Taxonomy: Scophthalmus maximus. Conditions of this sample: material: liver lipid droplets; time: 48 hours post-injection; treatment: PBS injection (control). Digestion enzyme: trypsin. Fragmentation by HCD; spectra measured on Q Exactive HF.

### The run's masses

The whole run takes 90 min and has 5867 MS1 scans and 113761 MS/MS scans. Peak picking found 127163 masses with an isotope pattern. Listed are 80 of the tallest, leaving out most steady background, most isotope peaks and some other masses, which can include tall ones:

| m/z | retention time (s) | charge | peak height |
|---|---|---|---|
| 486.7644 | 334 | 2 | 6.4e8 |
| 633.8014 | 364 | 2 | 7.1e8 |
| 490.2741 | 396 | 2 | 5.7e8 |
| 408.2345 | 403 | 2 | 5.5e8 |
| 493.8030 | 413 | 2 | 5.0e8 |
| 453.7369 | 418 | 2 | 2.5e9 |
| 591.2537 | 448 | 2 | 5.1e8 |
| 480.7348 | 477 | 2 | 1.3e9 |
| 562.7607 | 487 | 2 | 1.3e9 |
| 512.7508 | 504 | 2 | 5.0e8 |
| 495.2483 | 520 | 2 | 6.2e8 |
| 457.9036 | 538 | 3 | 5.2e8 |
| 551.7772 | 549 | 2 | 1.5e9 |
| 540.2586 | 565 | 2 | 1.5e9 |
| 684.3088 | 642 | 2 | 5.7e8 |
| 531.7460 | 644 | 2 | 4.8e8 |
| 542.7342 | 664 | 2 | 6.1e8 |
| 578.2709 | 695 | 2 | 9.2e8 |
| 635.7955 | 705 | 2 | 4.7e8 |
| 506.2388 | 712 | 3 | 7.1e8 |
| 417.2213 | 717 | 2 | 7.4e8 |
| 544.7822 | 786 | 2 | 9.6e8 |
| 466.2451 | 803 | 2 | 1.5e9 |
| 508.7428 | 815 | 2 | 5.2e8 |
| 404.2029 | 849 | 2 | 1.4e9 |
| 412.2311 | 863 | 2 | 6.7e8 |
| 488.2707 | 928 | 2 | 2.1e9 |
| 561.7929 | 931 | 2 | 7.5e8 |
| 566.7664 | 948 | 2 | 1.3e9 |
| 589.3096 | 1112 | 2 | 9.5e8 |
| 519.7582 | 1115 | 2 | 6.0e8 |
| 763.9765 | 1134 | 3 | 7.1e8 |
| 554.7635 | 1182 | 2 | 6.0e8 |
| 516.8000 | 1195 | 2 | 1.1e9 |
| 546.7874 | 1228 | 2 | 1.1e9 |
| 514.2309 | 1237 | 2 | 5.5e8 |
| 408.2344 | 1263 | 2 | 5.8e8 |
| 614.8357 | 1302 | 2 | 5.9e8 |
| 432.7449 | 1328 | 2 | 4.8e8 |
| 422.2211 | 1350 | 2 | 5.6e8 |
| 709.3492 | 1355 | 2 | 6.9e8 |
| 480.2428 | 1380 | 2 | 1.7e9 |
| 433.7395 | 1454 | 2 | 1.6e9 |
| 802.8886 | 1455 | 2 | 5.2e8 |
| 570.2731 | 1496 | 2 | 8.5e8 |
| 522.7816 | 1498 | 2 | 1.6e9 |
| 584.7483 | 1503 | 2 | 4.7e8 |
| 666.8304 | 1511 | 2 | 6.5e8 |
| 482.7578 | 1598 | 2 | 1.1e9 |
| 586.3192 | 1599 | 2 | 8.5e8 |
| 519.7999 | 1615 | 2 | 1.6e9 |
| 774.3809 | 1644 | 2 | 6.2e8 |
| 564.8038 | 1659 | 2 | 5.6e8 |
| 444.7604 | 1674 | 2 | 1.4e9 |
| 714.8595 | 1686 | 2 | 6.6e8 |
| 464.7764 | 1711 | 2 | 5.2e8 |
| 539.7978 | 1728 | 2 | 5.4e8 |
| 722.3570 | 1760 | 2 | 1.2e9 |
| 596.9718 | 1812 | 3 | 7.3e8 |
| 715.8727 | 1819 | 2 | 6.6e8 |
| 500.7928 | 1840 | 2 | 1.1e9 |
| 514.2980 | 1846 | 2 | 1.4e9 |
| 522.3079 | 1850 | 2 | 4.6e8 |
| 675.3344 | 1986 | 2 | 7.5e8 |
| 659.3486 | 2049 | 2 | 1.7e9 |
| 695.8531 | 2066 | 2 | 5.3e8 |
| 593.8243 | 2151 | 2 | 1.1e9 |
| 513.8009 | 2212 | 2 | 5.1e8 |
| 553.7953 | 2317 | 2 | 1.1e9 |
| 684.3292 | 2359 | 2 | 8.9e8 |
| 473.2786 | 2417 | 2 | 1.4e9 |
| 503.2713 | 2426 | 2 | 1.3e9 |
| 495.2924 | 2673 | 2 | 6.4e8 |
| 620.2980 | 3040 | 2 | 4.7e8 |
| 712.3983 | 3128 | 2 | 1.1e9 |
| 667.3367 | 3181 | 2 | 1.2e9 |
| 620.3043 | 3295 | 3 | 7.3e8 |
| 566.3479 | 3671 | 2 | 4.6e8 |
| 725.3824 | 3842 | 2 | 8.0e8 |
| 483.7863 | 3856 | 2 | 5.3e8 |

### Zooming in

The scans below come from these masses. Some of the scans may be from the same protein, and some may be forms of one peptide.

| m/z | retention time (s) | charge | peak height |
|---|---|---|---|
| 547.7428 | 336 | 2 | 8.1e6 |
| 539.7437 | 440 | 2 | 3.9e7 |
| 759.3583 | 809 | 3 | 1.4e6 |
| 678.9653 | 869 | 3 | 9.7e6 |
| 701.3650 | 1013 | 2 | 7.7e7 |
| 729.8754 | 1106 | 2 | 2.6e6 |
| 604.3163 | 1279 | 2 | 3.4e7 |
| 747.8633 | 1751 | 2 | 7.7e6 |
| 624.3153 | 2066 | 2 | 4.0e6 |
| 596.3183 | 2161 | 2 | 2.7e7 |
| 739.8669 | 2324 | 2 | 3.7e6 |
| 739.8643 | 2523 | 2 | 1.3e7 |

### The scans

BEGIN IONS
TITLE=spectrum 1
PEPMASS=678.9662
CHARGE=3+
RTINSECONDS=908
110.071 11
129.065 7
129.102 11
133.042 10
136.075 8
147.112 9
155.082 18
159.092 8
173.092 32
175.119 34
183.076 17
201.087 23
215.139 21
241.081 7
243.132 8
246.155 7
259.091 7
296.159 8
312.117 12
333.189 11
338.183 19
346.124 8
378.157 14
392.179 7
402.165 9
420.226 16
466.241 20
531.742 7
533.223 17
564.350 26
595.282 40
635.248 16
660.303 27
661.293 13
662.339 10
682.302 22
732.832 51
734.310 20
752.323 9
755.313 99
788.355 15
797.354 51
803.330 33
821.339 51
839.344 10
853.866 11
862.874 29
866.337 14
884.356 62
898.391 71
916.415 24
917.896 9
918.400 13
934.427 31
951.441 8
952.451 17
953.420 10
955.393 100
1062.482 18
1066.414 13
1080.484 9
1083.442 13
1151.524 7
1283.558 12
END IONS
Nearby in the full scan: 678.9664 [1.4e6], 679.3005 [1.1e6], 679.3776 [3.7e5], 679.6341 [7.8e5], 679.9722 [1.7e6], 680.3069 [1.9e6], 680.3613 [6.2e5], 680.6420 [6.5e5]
Interpreted peaks: y1+ at 175.119 | y2+ at 338.183 | y3+ at 466.241 | y4+ at 595.282 | y5+ at 755.313 | y5++ at 378.157 | y6+ at 884.356 | y7+ at 955.393 | y8+ at 1083.442 | y10+ at 1283.558 | y15++ at 917.896 | y16++ at 953.420 | b2+ at 201.087 | b7+ at 752.323 | b8+ at 839.344 | b9+ at 952.451 | b10+ at 1080.484 | b11+ at 1151.524 | y6-H2O+ at 866.337 | y8-NH3+ at 1066.414 | y8-H2O++ at 533.223 | b2-H2O+ at 183.076 | b3-H2O+ at 312.117 | b6-H2O+ at 635.248 | b7-H2O+ at 734.310 | b8-H2O+ at 821.339 | b9-H2O+ at 934.427 | b10-H2O+ at 1062.482 | b10-H2O++ at 531.742 | a2+ at 173.092 | int. EE-H2O at 241.081 | int. EE at 259.091 | H immonium at 110.071 | C(cam) immonium at 133.042 | Y immonium at 136.075 | y15++ isotope at 918.400
Possible identities:
  EAEEGHVSLQAEC(+57.02)EQYR, probability 99%

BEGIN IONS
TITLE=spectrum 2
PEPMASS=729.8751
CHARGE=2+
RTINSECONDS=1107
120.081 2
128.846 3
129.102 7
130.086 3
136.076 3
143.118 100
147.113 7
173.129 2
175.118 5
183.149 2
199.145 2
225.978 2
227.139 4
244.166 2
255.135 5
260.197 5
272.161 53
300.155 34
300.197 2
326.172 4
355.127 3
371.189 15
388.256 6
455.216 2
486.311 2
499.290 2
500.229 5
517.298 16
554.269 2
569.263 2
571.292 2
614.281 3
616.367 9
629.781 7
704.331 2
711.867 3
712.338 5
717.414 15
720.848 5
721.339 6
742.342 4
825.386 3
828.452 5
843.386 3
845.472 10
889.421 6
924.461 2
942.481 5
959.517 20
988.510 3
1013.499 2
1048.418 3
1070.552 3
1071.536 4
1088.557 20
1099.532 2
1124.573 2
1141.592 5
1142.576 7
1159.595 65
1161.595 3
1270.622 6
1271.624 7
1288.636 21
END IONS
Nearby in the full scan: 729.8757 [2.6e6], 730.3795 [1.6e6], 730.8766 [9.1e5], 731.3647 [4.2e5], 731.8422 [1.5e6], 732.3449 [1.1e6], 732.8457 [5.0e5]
Interpreted peaks: y1+ at 147.113 | y2+ at 260.197 | y3+ at 388.256 | y4+ at 517.298 | y5+ at 616.367 | y6+ at 717.414 | y7+ at 845.472 | y8+ at 959.517 | y9+ at 1088.557 | y10+ at 1159.595 | y11+ at 1288.636 | b2+ at 300.155 | b3+ at 371.189 | b5+ at 614.281 | b6+ at 742.342 | b7+ at 843.386 | y1-H2O+ at 129.102 | y1-NH3+ at 130.086 | y4-H2O+ at 499.290 | y7-NH3+ at 828.452 | y8-NH3+ at 942.481 | y9-H2O+ at 1070.552 | y9-NH3+ at 1071.536 | y10-H2O+ at 1141.592 | y10-NH3+ at 1142.576 | y10-H2O++ at 571.292 | y11-H2O+ at 1270.622 | a1+ at 143.118 | a2+ at 272.161 | y11-H2O+ isotope at 1271.624
Possible identities:
  (+57.02)-LEAENQTVEQLK, probability 70%

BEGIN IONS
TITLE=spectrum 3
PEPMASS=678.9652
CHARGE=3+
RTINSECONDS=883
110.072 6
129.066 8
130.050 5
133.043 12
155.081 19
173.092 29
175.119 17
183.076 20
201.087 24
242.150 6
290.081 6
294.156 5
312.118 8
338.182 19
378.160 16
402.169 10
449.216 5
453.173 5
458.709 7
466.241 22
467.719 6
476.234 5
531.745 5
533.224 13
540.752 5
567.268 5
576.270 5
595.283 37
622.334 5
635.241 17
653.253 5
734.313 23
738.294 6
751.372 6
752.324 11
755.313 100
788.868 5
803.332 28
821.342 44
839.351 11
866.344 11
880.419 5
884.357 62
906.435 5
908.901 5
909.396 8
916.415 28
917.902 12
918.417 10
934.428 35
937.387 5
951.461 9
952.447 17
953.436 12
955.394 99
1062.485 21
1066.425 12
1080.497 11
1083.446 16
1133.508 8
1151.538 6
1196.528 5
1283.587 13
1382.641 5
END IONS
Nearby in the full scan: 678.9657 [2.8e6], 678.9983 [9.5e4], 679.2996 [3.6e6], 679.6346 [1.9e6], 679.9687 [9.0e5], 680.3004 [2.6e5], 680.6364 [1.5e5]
The same precursor as scan 1 and at about the same time. Recurring here: scan 1's y3+, y4+, y5+, y5++, y6+, y7+, y8+ and y15++.
Interpreted peaks: y1+ at 175.119 | y2+ at 338.182 | y3+ at 466.241 | y4+ at 595.283 | y5+ at 755.313 | y5++ at 378.160 | y6+ at 884.357 | y7+ at 955.394 | y8+ at 1083.446 | y9+ at 1196.528 | y11+ at 1382.641 | y13++ at 788.868 | y15++ at 917.902 | b2+ at 201.087 | b6+ at 653.253 | b7+ at 752.324 | b8+ at 839.351 | b9+ at 952.447 | b10+ at 1080.497 | b10++ at 540.752 | b11+ at 1151.538 | b11++ at 576.270 | y3-NH3+ at 449.216 | y5-NH3+ at 738.294 | y6-H2O+ at 866.344 | y7-H2O+ at 937.387 | y8-NH3+ at 1066.425 | y8-H2O++ at 533.224 | y15-H2O++ at 908.901 | y15-NH3++ at 909.396 | b2-H2O+ at 183.076 | b3-H2O+ at 312.118 | b6-H2O+ at 635.241 | b7-H2O+ at 734.313 | b8-H2O+ at 821.342 | b9-H2O+ at 934.428 | b9-H2O++ at 467.719 | b10-H2O+ at 1062.485 | b10-H2O++ at 531.745 | b11-H2O++ at 567.268 | a2+ at 173.092 | int. LQ at 242.150 | int. EC(+57.02) at 290.081 | int. GHV at 294.156 | int. EEGH at 453.173 | H immonium at 110.072 | C(cam) immonium at 133.043
Possible identities:
  EAEEGHVSLQAEC(+57.02)EQYR, probability 99%

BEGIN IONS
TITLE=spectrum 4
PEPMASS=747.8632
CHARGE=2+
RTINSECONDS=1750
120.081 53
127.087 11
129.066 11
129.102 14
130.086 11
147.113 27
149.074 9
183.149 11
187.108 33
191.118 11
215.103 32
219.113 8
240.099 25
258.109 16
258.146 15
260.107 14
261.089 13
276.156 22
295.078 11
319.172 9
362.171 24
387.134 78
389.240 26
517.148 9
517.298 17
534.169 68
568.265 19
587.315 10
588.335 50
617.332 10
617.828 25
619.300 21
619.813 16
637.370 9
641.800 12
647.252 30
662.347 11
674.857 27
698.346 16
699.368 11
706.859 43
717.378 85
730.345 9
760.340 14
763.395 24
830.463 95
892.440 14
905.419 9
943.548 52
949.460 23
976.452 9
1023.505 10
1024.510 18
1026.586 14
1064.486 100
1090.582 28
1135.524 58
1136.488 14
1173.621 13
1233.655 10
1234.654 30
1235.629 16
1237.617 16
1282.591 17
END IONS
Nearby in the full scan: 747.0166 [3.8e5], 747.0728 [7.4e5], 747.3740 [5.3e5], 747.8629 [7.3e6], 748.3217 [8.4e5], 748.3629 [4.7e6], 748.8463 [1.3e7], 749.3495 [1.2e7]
Interpreted peaks: y1+ at 147.113 | y2+ at 276.156 | y3+ at 389.240 | y4+ at 517.298 | y5+ at 588.335 | y6+ at 717.378 | y7+ at 830.463 | y8+ at 943.548 | y9+ at 1090.582 | y10+ at 1237.617 | b2+ at 258.109 | y1-H2O+ at 129.102 | y1-NH3+ at 130.086 | y2-H2O+ at 258.146 | y6-H2O+ at 699.368 | y9-CH4SO+ at 1026.586 | y10-CH4SO+ at 1173.621 | b2-H2O+ at 240.099 | b3-H2O+ at 387.134 | b4-H2O+ at 534.169 | b5-H2O+ at 647.252 | b6-H2O+ at 760.340 | int. M(+15.99)M(+15.99) at 295.078
Possible identities:
  EQM(+15.99)M(+15.99)LLEAQLEK, probability 99%

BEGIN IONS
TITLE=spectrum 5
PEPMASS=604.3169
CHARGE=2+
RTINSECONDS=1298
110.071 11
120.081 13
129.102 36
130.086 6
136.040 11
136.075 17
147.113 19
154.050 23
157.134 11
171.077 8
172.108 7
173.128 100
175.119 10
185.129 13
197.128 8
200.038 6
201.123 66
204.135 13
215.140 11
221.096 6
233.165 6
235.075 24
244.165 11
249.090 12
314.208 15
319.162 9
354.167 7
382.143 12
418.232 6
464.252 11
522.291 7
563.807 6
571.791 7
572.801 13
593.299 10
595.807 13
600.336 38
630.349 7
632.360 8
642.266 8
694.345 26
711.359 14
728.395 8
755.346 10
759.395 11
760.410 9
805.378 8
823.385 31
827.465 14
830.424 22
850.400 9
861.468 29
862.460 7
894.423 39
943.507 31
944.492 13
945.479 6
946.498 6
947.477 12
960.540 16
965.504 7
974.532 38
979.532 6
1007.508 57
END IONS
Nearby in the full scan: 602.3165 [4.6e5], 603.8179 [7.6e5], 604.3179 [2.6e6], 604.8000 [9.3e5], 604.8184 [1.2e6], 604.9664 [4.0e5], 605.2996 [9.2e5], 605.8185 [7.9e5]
Interpreted peaks: y1+ at 147.113 | y4+ at 464.252 | y5+ at 593.299 | y6+ at 694.345 | y7+ at 823.385 | y8+ at 894.423 | y9+ at 1007.508 | b2+ at 201.123 | b3+ at 314.208 | y1-H2O+ at 129.102 | y1-NH3+ at 130.086 | y6-CH4SO+ at 630.349 | y7-H2O+ at 805.378 | y8-CH4SO+ at 830.424 | y9-CH4SO+ at 943.507 | a2+ at 173.128 | precursor-NH3++ at 595.807
Possible identities:
  TVLAETEGM(+15.99)LK, probability 99%

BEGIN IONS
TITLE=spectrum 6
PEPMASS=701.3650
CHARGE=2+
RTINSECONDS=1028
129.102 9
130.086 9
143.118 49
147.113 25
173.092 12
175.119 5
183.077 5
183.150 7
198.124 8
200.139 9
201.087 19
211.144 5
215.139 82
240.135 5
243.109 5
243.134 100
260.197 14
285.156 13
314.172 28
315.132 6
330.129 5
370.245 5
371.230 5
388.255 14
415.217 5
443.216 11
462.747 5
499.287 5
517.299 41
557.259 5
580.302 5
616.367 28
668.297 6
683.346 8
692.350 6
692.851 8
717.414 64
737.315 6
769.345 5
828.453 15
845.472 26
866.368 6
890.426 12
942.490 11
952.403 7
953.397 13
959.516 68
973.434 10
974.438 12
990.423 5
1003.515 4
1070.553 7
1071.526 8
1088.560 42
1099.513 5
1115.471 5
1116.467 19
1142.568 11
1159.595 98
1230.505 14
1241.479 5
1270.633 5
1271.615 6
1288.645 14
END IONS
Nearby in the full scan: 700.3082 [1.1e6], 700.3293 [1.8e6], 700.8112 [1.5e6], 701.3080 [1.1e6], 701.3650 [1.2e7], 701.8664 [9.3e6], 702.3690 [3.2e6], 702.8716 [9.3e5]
Interpreted peaks: y1+ at 147.113 | y2+ at 260.197 | y3+ at 388.255 | y4+ at 517.299 | y5+ at 616.367 | y6+ at 717.414 | y7+ at 845.472 | y8+ at 959.516 | y9+ at 1088.560 | y10+ at 1159.595 | y10++ at 580.302 | y11+ at 1288.645 | b2+ at 243.134 | b3+ at 314.172 | b4+ at 443.216 | b5+ at 557.259 | y1-H2O+ at 129.102 | y1-NH3+ at 130.086 | y3-H2O+ at 370.245 | y3-NH3+ at 371.230 | y4-H2O+ at 499.287 | y7-NH3+ at 828.453 | y8-NH3+ at 942.490 | y9-H2O+ at 1070.553 | y9-NH3+ at 1071.526 | y10-NH3+ at 1142.568 | y11-H2O+ at 1270.633 | y11-NH3+ at 1271.615 | b6-NH3+ at 668.297 | b7-NH3+ at 769.345 | a2+ at 215.139 | a4+ at 415.217 | precursor-NH3++ at 692.851 | int. EA-CO at 173.092 | int. EA-H2O at 183.077 | int. EA at 201.087 | int. NQ at 243.109 | int. AEN at 315.132 | int. EAE at 330.129
Possible identities:
  LEAENQTVEQLK, probability 99%

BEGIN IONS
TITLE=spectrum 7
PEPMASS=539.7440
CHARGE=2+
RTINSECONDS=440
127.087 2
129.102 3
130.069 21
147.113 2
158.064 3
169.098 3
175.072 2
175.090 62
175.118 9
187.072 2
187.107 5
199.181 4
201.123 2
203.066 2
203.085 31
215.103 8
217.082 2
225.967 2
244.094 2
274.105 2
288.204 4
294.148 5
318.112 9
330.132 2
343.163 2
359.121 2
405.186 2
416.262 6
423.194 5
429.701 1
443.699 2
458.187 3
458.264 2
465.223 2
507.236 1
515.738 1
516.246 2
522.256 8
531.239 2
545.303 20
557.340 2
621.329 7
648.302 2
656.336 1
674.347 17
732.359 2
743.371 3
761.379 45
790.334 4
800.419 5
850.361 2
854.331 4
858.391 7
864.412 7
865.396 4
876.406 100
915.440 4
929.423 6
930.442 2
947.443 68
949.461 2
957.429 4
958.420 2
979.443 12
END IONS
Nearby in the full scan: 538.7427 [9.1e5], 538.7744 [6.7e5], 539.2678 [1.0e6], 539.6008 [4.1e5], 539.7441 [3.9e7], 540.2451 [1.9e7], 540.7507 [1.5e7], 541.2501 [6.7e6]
Interpreted peaks: y1+ at 175.118 | y2+ at 288.204 | y3+ at 416.262 | y4+ at 545.303 | y5+ at 674.347 | y6+ at 761.379 | y7+ at 876.406 | y8+ at 947.443 | b2+ at 203.085 | b3+ at 318.112 | y5-H2O+ at 656.336 | y6-H2O+ at 743.371 | y7-H2O+ at 858.391 | y7-H2O++ at 429.701 | y8-H2O++ at 465.223 | a2+ at 175.090 | int. DS-CO at 175.072 | int. AD at 187.072 | int. DS at 203.066 | int. SE at 217.082 | int. ADS at 274.105
Possible identities:
  MADSEEQLR, probability 99%

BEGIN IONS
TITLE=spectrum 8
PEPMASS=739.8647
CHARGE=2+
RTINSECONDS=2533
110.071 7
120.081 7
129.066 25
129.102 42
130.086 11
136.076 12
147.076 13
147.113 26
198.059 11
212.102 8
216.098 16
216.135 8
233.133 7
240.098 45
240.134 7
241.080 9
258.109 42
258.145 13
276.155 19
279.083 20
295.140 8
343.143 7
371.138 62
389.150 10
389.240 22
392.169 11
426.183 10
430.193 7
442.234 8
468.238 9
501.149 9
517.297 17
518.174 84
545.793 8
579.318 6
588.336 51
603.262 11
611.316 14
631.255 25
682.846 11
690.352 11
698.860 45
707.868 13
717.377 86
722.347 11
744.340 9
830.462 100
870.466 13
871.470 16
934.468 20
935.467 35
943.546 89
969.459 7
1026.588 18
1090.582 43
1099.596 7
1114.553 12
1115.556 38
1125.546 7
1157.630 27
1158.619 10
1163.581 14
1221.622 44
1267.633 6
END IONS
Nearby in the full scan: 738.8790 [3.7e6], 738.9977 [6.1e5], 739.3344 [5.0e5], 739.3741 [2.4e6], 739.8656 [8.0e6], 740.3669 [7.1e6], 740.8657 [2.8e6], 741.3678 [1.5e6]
Against scan 4, the neutral mass is about 16.00 Da lighter. Recurring here: that scan's y2+, y3+, y4+, y5+, y6+, y7+, y8+ and y9+. Shifted by that mass: that scan's y10+ to 1221.622.
Interpreted peaks: y1+ at 147.113 | y2+ at 276.155 | y3+ at 389.240 | y4+ at 517.297 | y5+ at 588.336 | y6+ at 717.377 | y7+ at 830.462 | y8+ at 943.546 | y9+ at 1090.582 | y9++ at 545.793 | y10+ at 1221.622 | y10++ at 611.316 | b2+ at 258.109 | b3+ at 389.150 | y1-H2O+ at 129.102 | y1-NH3+ at 130.086 | y2-H2O+ at 258.145 | y9-CH4SO+ at 1026.588 | y10-CH4SO+ at 1157.630 | y10-CH4SO++ at 579.318 | b2-H2O+ at 240.098 | b2-NH3+ at 241.080 | b3-H2O+ at 371.138 | b4-H2O+ at 518.174 | b5-H2O+ at 631.255 | b6-H2O+ at 744.340 | precursor-CH4SO++ at 707.868 | int. MM(+15.99) at 279.083 | int. MM(+15.99)L at 392.169
Possible identities:
  EQMM(+15.99)LLEAQLEK, probability 99%

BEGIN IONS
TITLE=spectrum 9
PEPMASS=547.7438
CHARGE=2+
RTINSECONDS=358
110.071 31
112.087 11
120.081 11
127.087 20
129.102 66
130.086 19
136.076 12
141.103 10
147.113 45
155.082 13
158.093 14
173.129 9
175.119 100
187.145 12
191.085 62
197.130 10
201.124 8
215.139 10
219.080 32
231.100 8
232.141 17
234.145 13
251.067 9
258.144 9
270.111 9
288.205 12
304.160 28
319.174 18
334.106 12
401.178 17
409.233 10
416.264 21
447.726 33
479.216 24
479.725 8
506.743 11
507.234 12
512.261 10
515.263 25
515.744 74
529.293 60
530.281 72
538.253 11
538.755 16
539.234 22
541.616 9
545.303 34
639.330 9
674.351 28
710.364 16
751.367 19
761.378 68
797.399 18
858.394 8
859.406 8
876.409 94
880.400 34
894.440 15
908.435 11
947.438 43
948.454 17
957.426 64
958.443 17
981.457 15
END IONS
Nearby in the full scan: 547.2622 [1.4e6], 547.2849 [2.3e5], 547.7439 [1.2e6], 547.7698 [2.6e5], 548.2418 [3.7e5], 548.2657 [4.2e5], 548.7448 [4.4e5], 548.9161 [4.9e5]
Relative to scan 7, this peptide measures about 16.00 Da heavier. The peaks in common include scan 7's y1+, y2+, y3+, y4+, y5+, y6+, y7+ and y8+. Moved by the same mass: that scan's b2+ to 219.080, b3+ to 334.106.
Interpreted peaks: y1+ at 175.119 | y2+ at 288.205 | y3+ at 416.264 | y4+ at 545.303 | y5+ at 674.351 | y6+ at 761.378 | y7+ at 876.409 | y8+ at 947.438 | b2+ at 219.080 | b3+ at 334.106 | y1-NH3+ at 158.093 | y7-H2O+ at 858.394 | b2-CH4SO+ at 155.082 | b3-CH4SO+ at 270.111 | a2+ at 191.085 | precursor-CH4SO++ at 515.744 | precursor-NH3++ at 539.234 | R-NH3 immonium at 112.087
Possible identities:
  M(+15.99)ADSEEQLR, probability 99%

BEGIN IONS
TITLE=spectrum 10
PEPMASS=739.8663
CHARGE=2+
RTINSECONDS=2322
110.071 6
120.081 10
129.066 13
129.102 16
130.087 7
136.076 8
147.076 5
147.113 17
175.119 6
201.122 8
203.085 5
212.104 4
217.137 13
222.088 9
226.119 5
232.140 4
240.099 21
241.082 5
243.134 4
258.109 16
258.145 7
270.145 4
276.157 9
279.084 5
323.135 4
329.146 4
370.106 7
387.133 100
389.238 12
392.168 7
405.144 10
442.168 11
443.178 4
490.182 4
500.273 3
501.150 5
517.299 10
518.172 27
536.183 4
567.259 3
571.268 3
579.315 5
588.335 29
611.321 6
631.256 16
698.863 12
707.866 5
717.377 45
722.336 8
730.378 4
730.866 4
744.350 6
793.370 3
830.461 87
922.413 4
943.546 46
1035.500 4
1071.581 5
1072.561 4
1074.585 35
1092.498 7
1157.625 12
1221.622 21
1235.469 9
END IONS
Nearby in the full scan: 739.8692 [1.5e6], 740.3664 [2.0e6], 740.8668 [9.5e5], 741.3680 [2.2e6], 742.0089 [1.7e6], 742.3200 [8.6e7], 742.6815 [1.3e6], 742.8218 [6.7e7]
Same precursor as scan 8, but 4 min earlier. A modification may sit on another residue here, which would move the fragments between the two sites. Recurring here: that scan's y3+, y4+, y5+, y6+, y7+, y8+, y10+ and y10++.
Interpreted peaks: y1+ at 147.113 | y2+ at 276.157 | y3+ at 389.238 | y4+ at 517.299 | y5+ at 588.335 | y6+ at 717.377 | y7+ at 830.461 | y8+ at 943.546 | y9+ at 1074.585 | y10+ at 1221.622 | y10++ at 611.321 | b2+ at 258.109 | b3+ at 405.144 | b4+ at 536.183 | y1-H2O+ at 129.102 | y1-NH3+ at 130.087 | y2-H2O+ at 258.145 | y4-NH3+ at 500.273 | y10-CH4SO+ at 1157.625 | y10-CH4SO++ at 579.315 | b2-H2O+ at 240.099 | b2-NH3+ at 241.082 | b3-H2O+ at 387.133 | b4-H2O+ at 518.172 | b5-H2O+ at 631.256 | precursor-CH4SO++ at 707.866 | precursor-H2O++ at 730.866 | int. LE at 243.134 | int. M(+15.99)M at 279.084 | int. EAQ at 329.146 | int. M(+15.99)ML at 392.168
Possible identities:
  EQM(+15.99)MLLEAQLEK, probability 99%

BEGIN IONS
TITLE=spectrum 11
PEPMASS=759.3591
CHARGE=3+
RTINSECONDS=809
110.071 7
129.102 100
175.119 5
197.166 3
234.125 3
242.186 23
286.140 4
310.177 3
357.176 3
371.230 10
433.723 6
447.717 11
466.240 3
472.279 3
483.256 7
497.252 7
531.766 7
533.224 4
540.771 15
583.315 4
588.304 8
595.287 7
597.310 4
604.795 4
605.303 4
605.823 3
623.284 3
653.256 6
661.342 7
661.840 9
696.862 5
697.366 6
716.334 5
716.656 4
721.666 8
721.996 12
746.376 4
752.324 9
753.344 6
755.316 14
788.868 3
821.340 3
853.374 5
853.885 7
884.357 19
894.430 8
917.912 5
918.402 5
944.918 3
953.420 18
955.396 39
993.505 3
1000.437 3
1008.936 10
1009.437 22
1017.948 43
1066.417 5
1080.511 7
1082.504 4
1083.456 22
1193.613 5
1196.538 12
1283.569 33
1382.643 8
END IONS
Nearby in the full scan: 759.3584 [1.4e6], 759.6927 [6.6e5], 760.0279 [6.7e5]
Relative to scan 1, the neutral mass is about 241.18 Da heavier. Shared peaks include that scan's y4+, y5+, y6+, y7+, y8+, y10+, y15++ and y16++. Moved by the same mass: scan 1's b7+ to 993.505 (b9+ here), b9+ to 1193.613 (b11+ here).
Interpreted peaks: y1+ at 175.119 | y3+ at 466.240 | y4+ at 595.287 | y5+ at 755.316 | y6+ at 884.357 | y7+ at 955.396 | y8+ at 1083.456 | y9+ at 1196.538 | y10+ at 1283.569 | y11+ at 1382.643 | y13++ at 788.868 | y14++ at 853.374 | y15++ at 917.912 | y16++ at 953.420 | y17++ at 1017.948 | y18+++ at 721.666 | b2+ at 242.186 | b3+ at 371.230 | b8+ at 894.430 | b8++ at 447.717 | b9+ at 993.505 | b9++ at 497.252 | b10++ at 540.771 | b11+ at 1193.613 | b11++ at 597.310 | b12++ at 661.342 | b13++ at 696.862 | y8-NH3+ at 1066.417 | y8-H2O++ at 533.224 | y16-NH3++ at 944.918 | y17-H2O++ at 1008.936 | y17-NH3++ at 1009.437 | b10-H2O++ at 531.766 | b11-H2O++ at 588.304 | precursor-H2O+++ at 753.344 | H immonium at 110.071 | b12++ isotope at 661.840 | b13++ isotope at 697.366 | y18+++ isotope at 721.996
Possible identities:
  LKEAEEGHVSLQAEC(+57.02)EQYR, probability 99%

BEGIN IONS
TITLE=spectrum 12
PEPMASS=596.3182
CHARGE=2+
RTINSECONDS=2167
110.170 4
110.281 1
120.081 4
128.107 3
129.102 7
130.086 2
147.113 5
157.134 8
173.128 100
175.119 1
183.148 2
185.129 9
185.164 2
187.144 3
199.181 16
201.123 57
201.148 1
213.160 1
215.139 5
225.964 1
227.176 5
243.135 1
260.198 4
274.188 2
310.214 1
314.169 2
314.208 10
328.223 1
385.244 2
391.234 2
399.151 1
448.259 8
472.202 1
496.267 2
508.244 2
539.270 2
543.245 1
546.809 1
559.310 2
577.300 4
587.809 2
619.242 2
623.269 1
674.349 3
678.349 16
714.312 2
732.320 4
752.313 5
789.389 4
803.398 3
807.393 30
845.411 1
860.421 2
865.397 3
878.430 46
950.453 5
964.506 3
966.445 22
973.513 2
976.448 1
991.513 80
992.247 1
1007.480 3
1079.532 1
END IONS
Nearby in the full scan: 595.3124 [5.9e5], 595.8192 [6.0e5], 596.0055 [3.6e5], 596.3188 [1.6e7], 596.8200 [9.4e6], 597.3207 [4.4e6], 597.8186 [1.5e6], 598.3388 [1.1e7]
Compared with scan 5, this peptide measures about 16.00 Da lighter. Recurring here: scan 5's b2+, b3+ and y1+. Shifted by that mass: scan 5's y4+ to 448.259, y5+ to 577.300, y6+ to 678.349, y7+ to 807.393, y8+ to 878.430.
Interpreted peaks: y1+ at 147.113 | y2+ at 260.198 | y3+ at 391.234 | y4+ at 448.259 | y5+ at 577.300 | y6+ at 678.349 | y7+ at 807.393 | y8+ at 878.430 | y9+ at 991.513 | b2+ at 201.123 | b3+ at 314.208 | b4+ at 385.244 | y1-H2O+ at 129.102 | y1-NH3+ at 130.086 | y7-H2O+ at 789.389 | y8-H2O+ at 860.421 | a2+ at 173.128 | precursor-NH3++ at 587.809 | int. LA-CO at 157.134 | int. LA at 185.129 | int. VL-CO at 185.164 | int. VL at 213.160 | int. LAE at 314.169
Possible identities:
  TVLAETEGMLK, probability 99%
Probable second peptide in the scan: LITLEDEMTK/2 at m/z 596.81, with b2+ at 227.176 | b3+ at 328.223 | y4+ at 508.244 | y5+ at 623.269 | y6+ at 752.313 | y7+ at 865.397 | y8+ at 966.445 | y9+ at 1079.532

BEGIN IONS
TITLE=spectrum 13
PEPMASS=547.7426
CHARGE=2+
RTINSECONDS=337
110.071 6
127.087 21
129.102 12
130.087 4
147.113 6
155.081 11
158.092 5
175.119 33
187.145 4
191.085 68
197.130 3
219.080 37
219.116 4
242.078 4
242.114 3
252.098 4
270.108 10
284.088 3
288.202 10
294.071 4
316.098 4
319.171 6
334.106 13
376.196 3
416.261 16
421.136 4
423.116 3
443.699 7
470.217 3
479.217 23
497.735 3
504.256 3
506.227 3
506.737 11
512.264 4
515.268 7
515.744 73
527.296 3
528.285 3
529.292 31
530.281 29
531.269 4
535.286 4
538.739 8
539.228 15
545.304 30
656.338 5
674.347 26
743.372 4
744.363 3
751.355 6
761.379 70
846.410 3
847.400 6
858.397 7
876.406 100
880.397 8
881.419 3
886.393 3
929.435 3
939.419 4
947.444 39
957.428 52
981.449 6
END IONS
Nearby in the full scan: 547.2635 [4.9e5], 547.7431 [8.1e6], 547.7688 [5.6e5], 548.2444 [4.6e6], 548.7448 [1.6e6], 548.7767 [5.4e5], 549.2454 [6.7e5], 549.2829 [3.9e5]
Same precursor as scan 9 and at about the same time. Shared peaks include scan 9's y1+, y2+, y3+, y4+, y5+, y6+, y7+ and y8+.
Interpreted peaks: y1+ at 175.119 | y2+ at 288.202 | y3+ at 416.261 | y4+ at 545.304 | y5+ at 674.347 | y6+ at 761.379 | y7+ at 876.406 | y8+ at 947.444 | b2+ at 219.080 | b3+ at 334.106 | b4+ at 421.136 | y1-NH3+ at 158.092 | y4-H2O+ at 527.296 | y5-H2O+ at 656.338 | y6-H2O+ at 743.372 | y7-H2O+ at 858.397 | y8-H2O+ at 929.435 | b2-CH4SO+ at 155.081 | b3-CH4SO+ at 270.108 | b3-H2O+ at 316.098 | a2+ at 191.085 | precursor-CH4SO++ at 515.744 | precursor-H2O++ at 538.739 | precursor-NH3++ at 539.228
Possible identities:
  M(+15.99)ADSEEQLR, probability 99%

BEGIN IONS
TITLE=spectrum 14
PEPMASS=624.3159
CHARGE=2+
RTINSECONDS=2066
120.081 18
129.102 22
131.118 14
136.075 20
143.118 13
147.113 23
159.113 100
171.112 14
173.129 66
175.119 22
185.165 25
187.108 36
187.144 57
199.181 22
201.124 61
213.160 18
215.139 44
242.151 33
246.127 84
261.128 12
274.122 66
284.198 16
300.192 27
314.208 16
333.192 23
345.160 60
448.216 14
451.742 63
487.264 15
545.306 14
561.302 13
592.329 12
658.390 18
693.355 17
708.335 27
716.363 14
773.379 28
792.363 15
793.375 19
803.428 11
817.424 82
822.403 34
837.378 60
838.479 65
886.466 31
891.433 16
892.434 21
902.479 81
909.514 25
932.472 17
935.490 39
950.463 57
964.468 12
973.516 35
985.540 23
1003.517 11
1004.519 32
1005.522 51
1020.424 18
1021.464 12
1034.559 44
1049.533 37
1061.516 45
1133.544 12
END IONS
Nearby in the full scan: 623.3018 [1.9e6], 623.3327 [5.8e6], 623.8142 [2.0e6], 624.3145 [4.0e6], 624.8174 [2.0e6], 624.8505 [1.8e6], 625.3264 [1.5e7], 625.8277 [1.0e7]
Interpreted peaks: y1+ at 147.113 | y2+ at 333.192 | y6+ at 803.428 | y7+ at 932.472 | y8+ at 1061.516 | b2+ at 187.108 | y1-H2O+ at 129.102 | a2+ at 159.113
Possible identities:
  SVEEEELVWK, probability 85%
Probable second peptide in the scan: C(+57.02)LAPM(+15.99)LAEAVR/2 at m/z 623.82, with y1+ at 175.119 | b2+ at 274.122 | b3+ at 345.160 | y5+ at 545.306 | y6+ at 658.390 | y8+ at 902.479 | y9+ at 973.516

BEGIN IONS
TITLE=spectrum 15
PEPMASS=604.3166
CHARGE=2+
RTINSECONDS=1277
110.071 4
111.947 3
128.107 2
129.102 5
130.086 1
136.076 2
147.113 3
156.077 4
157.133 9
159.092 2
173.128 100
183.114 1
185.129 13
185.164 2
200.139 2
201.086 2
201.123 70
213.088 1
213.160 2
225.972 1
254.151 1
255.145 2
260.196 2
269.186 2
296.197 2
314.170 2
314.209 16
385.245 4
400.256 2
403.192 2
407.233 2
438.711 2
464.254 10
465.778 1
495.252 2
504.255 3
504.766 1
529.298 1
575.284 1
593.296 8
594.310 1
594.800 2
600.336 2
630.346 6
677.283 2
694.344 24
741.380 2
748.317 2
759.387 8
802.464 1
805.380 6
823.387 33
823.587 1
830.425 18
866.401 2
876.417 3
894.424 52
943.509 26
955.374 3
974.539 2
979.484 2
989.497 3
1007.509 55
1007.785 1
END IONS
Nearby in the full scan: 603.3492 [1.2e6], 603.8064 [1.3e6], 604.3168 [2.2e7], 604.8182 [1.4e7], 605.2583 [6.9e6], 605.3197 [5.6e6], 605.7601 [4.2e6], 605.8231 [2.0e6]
Same precursor as scan 5 and at about the same time. Recurring here: that scan's b3+, y1+, y4+, y5+, y6+, y7+, y8+ and y9+.
Interpreted peaks: y1+ at 147.113 | y2+ at 260.196 | y3+ at 407.233 | y4+ at 464.254 | y5+ at 593.296 | y6+ at 694.344 | y7+ at 823.387 | y8+ at 894.424 | y9+ at 1007.509 | y9++ at 504.255 | b2+ at 201.123 | b3+ at 314.209 | b4+ at 385.245 | y1-H2O+ at 129.102 | y1-NH3+ at 130.086 | y4-CH4SO+ at 400.256 | y5-CH4SO+ at 529.298 | y5-H2O+ at 575.284 | y6-CH4SO+ at 630.346 | y7-CH4SO+ at 759.387 | y7-H2O+ at 805.380 | y7-H2O++ at 403.192 | y8-CH4SO+ at 830.425 | y8-H2O+ at 876.417 | y8-H2O++ at 438.711 | y9-CH4SO+ at 943.509 | y9-H2O+ at 989.497 | y9-H2O++ at 495.252 | b2-H2O+ at 183.114 | b3-H2O+ at 296.197 | a2+ at 173.128 | int. LA-CO at 157.133 | int. LA at 185.129 | int. VL-CO at 185.164 | int. AE at 201.086 | int. VL at 213.160 | int. LAE at 314.170
Possible identities:
  TVLAETEGM(+15.99)LK, probability 99%

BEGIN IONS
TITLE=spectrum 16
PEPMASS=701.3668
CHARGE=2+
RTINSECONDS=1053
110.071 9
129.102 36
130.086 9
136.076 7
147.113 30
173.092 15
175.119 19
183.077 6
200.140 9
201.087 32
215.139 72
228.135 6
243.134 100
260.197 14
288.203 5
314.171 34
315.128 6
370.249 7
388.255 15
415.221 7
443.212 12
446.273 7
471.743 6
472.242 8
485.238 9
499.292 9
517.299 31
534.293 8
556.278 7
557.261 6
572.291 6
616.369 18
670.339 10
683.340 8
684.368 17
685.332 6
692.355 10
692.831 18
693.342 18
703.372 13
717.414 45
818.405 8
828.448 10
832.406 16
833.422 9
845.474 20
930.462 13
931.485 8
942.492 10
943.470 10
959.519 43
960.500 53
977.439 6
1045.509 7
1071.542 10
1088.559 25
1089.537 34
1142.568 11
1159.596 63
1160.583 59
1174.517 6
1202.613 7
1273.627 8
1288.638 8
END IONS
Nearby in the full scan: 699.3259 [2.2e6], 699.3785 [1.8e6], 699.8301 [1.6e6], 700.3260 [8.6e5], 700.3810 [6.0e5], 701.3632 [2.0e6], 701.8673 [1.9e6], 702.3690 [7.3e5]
The same precursor as scan 6 and at about the same time. Shared peaks include scan 6's y4+, y5+, y6+, y7+, y8+, y9+, y10+ and y11+.
Interpreted peaks: y1+ at 147.113 | y2+ at 260.197 | y3+ at 388.255 | y4+ at 517.299 | y5+ at 616.369 | y6+ at 717.414 | y7+ at 845.474 | y8+ at 959.519 | y9+ at 1088.559 | y10+ at 1159.596 | y11+ at 1288.638 | b2+ at 243.134 | b3+ at 314.171 | b4+ at 443.212 | b5+ at 557.261 | y1-H2O+ at 129.102 | y1-NH3+ at 130.086 | y4-H2O+ at 499.292 | y7-NH3+ at 828.448 | y8-NH3+ at 942.492 | y8-NH3++ at 471.743 | y9-NH3+ at 1071.542 | y10-NH3+ at 1142.568 | a2+ at 215.139 | a4+ at 415.221 | precursor-H2O++ at 692.355 | int. EA-CO at 173.092 | int. EA-H2O at 183.077 | int. EA at 201.087 | int. AEN at 315.128
Possible identities:
  LEAENQTVEQLK, probability 99%

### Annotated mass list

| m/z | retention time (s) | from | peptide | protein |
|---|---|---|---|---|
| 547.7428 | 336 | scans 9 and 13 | M(+15.99)ADSEEQLR | rrbp1a |
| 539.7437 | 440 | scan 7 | MADSEEQLR | rrbp1a |
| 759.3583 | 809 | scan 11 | LKEAEEGHVSLQAEC(+57.02)EQYR | rrbp1a |
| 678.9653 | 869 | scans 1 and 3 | EAEEGHVSLQAEC(+57.02)EQYR | rrbp1a |
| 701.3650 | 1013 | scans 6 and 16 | LEAENQTVEQLK | rrbp1a |
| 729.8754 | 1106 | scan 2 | (+57.02)-LEAENQTVEQLK (uncertain) | rrbp1a, if the peptide is right |
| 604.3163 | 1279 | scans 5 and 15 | TVLAETEGM(+15.99)LK | rrbp1a |
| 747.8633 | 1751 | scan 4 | EQM(+15.99)M(+15.99)LLEAQLEK | rrbp1a |
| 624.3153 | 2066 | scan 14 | SVEEEELVWK | rrbp1a |
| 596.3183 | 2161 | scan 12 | TVLAETEGMLK | rrbp1a |
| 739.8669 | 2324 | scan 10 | EQM(+15.99)MLLEAQLEK | rrbp1a |
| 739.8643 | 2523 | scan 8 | EQMM(+15.99)LLEAQLEK | rrbp1a |

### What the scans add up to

- Scans 1, 3, 4, 5, 6, 7, 8, 9, 10, 11, 12, 13, 14, 15 and 16: 7 peptides of Ribosome binding protein 1a (rrbp1a, A0A8D3AB82). These scans cover residues 870-899, 904-913, 916-924 and 933-956 of its 1144 residues. Scan 2 may belong here too.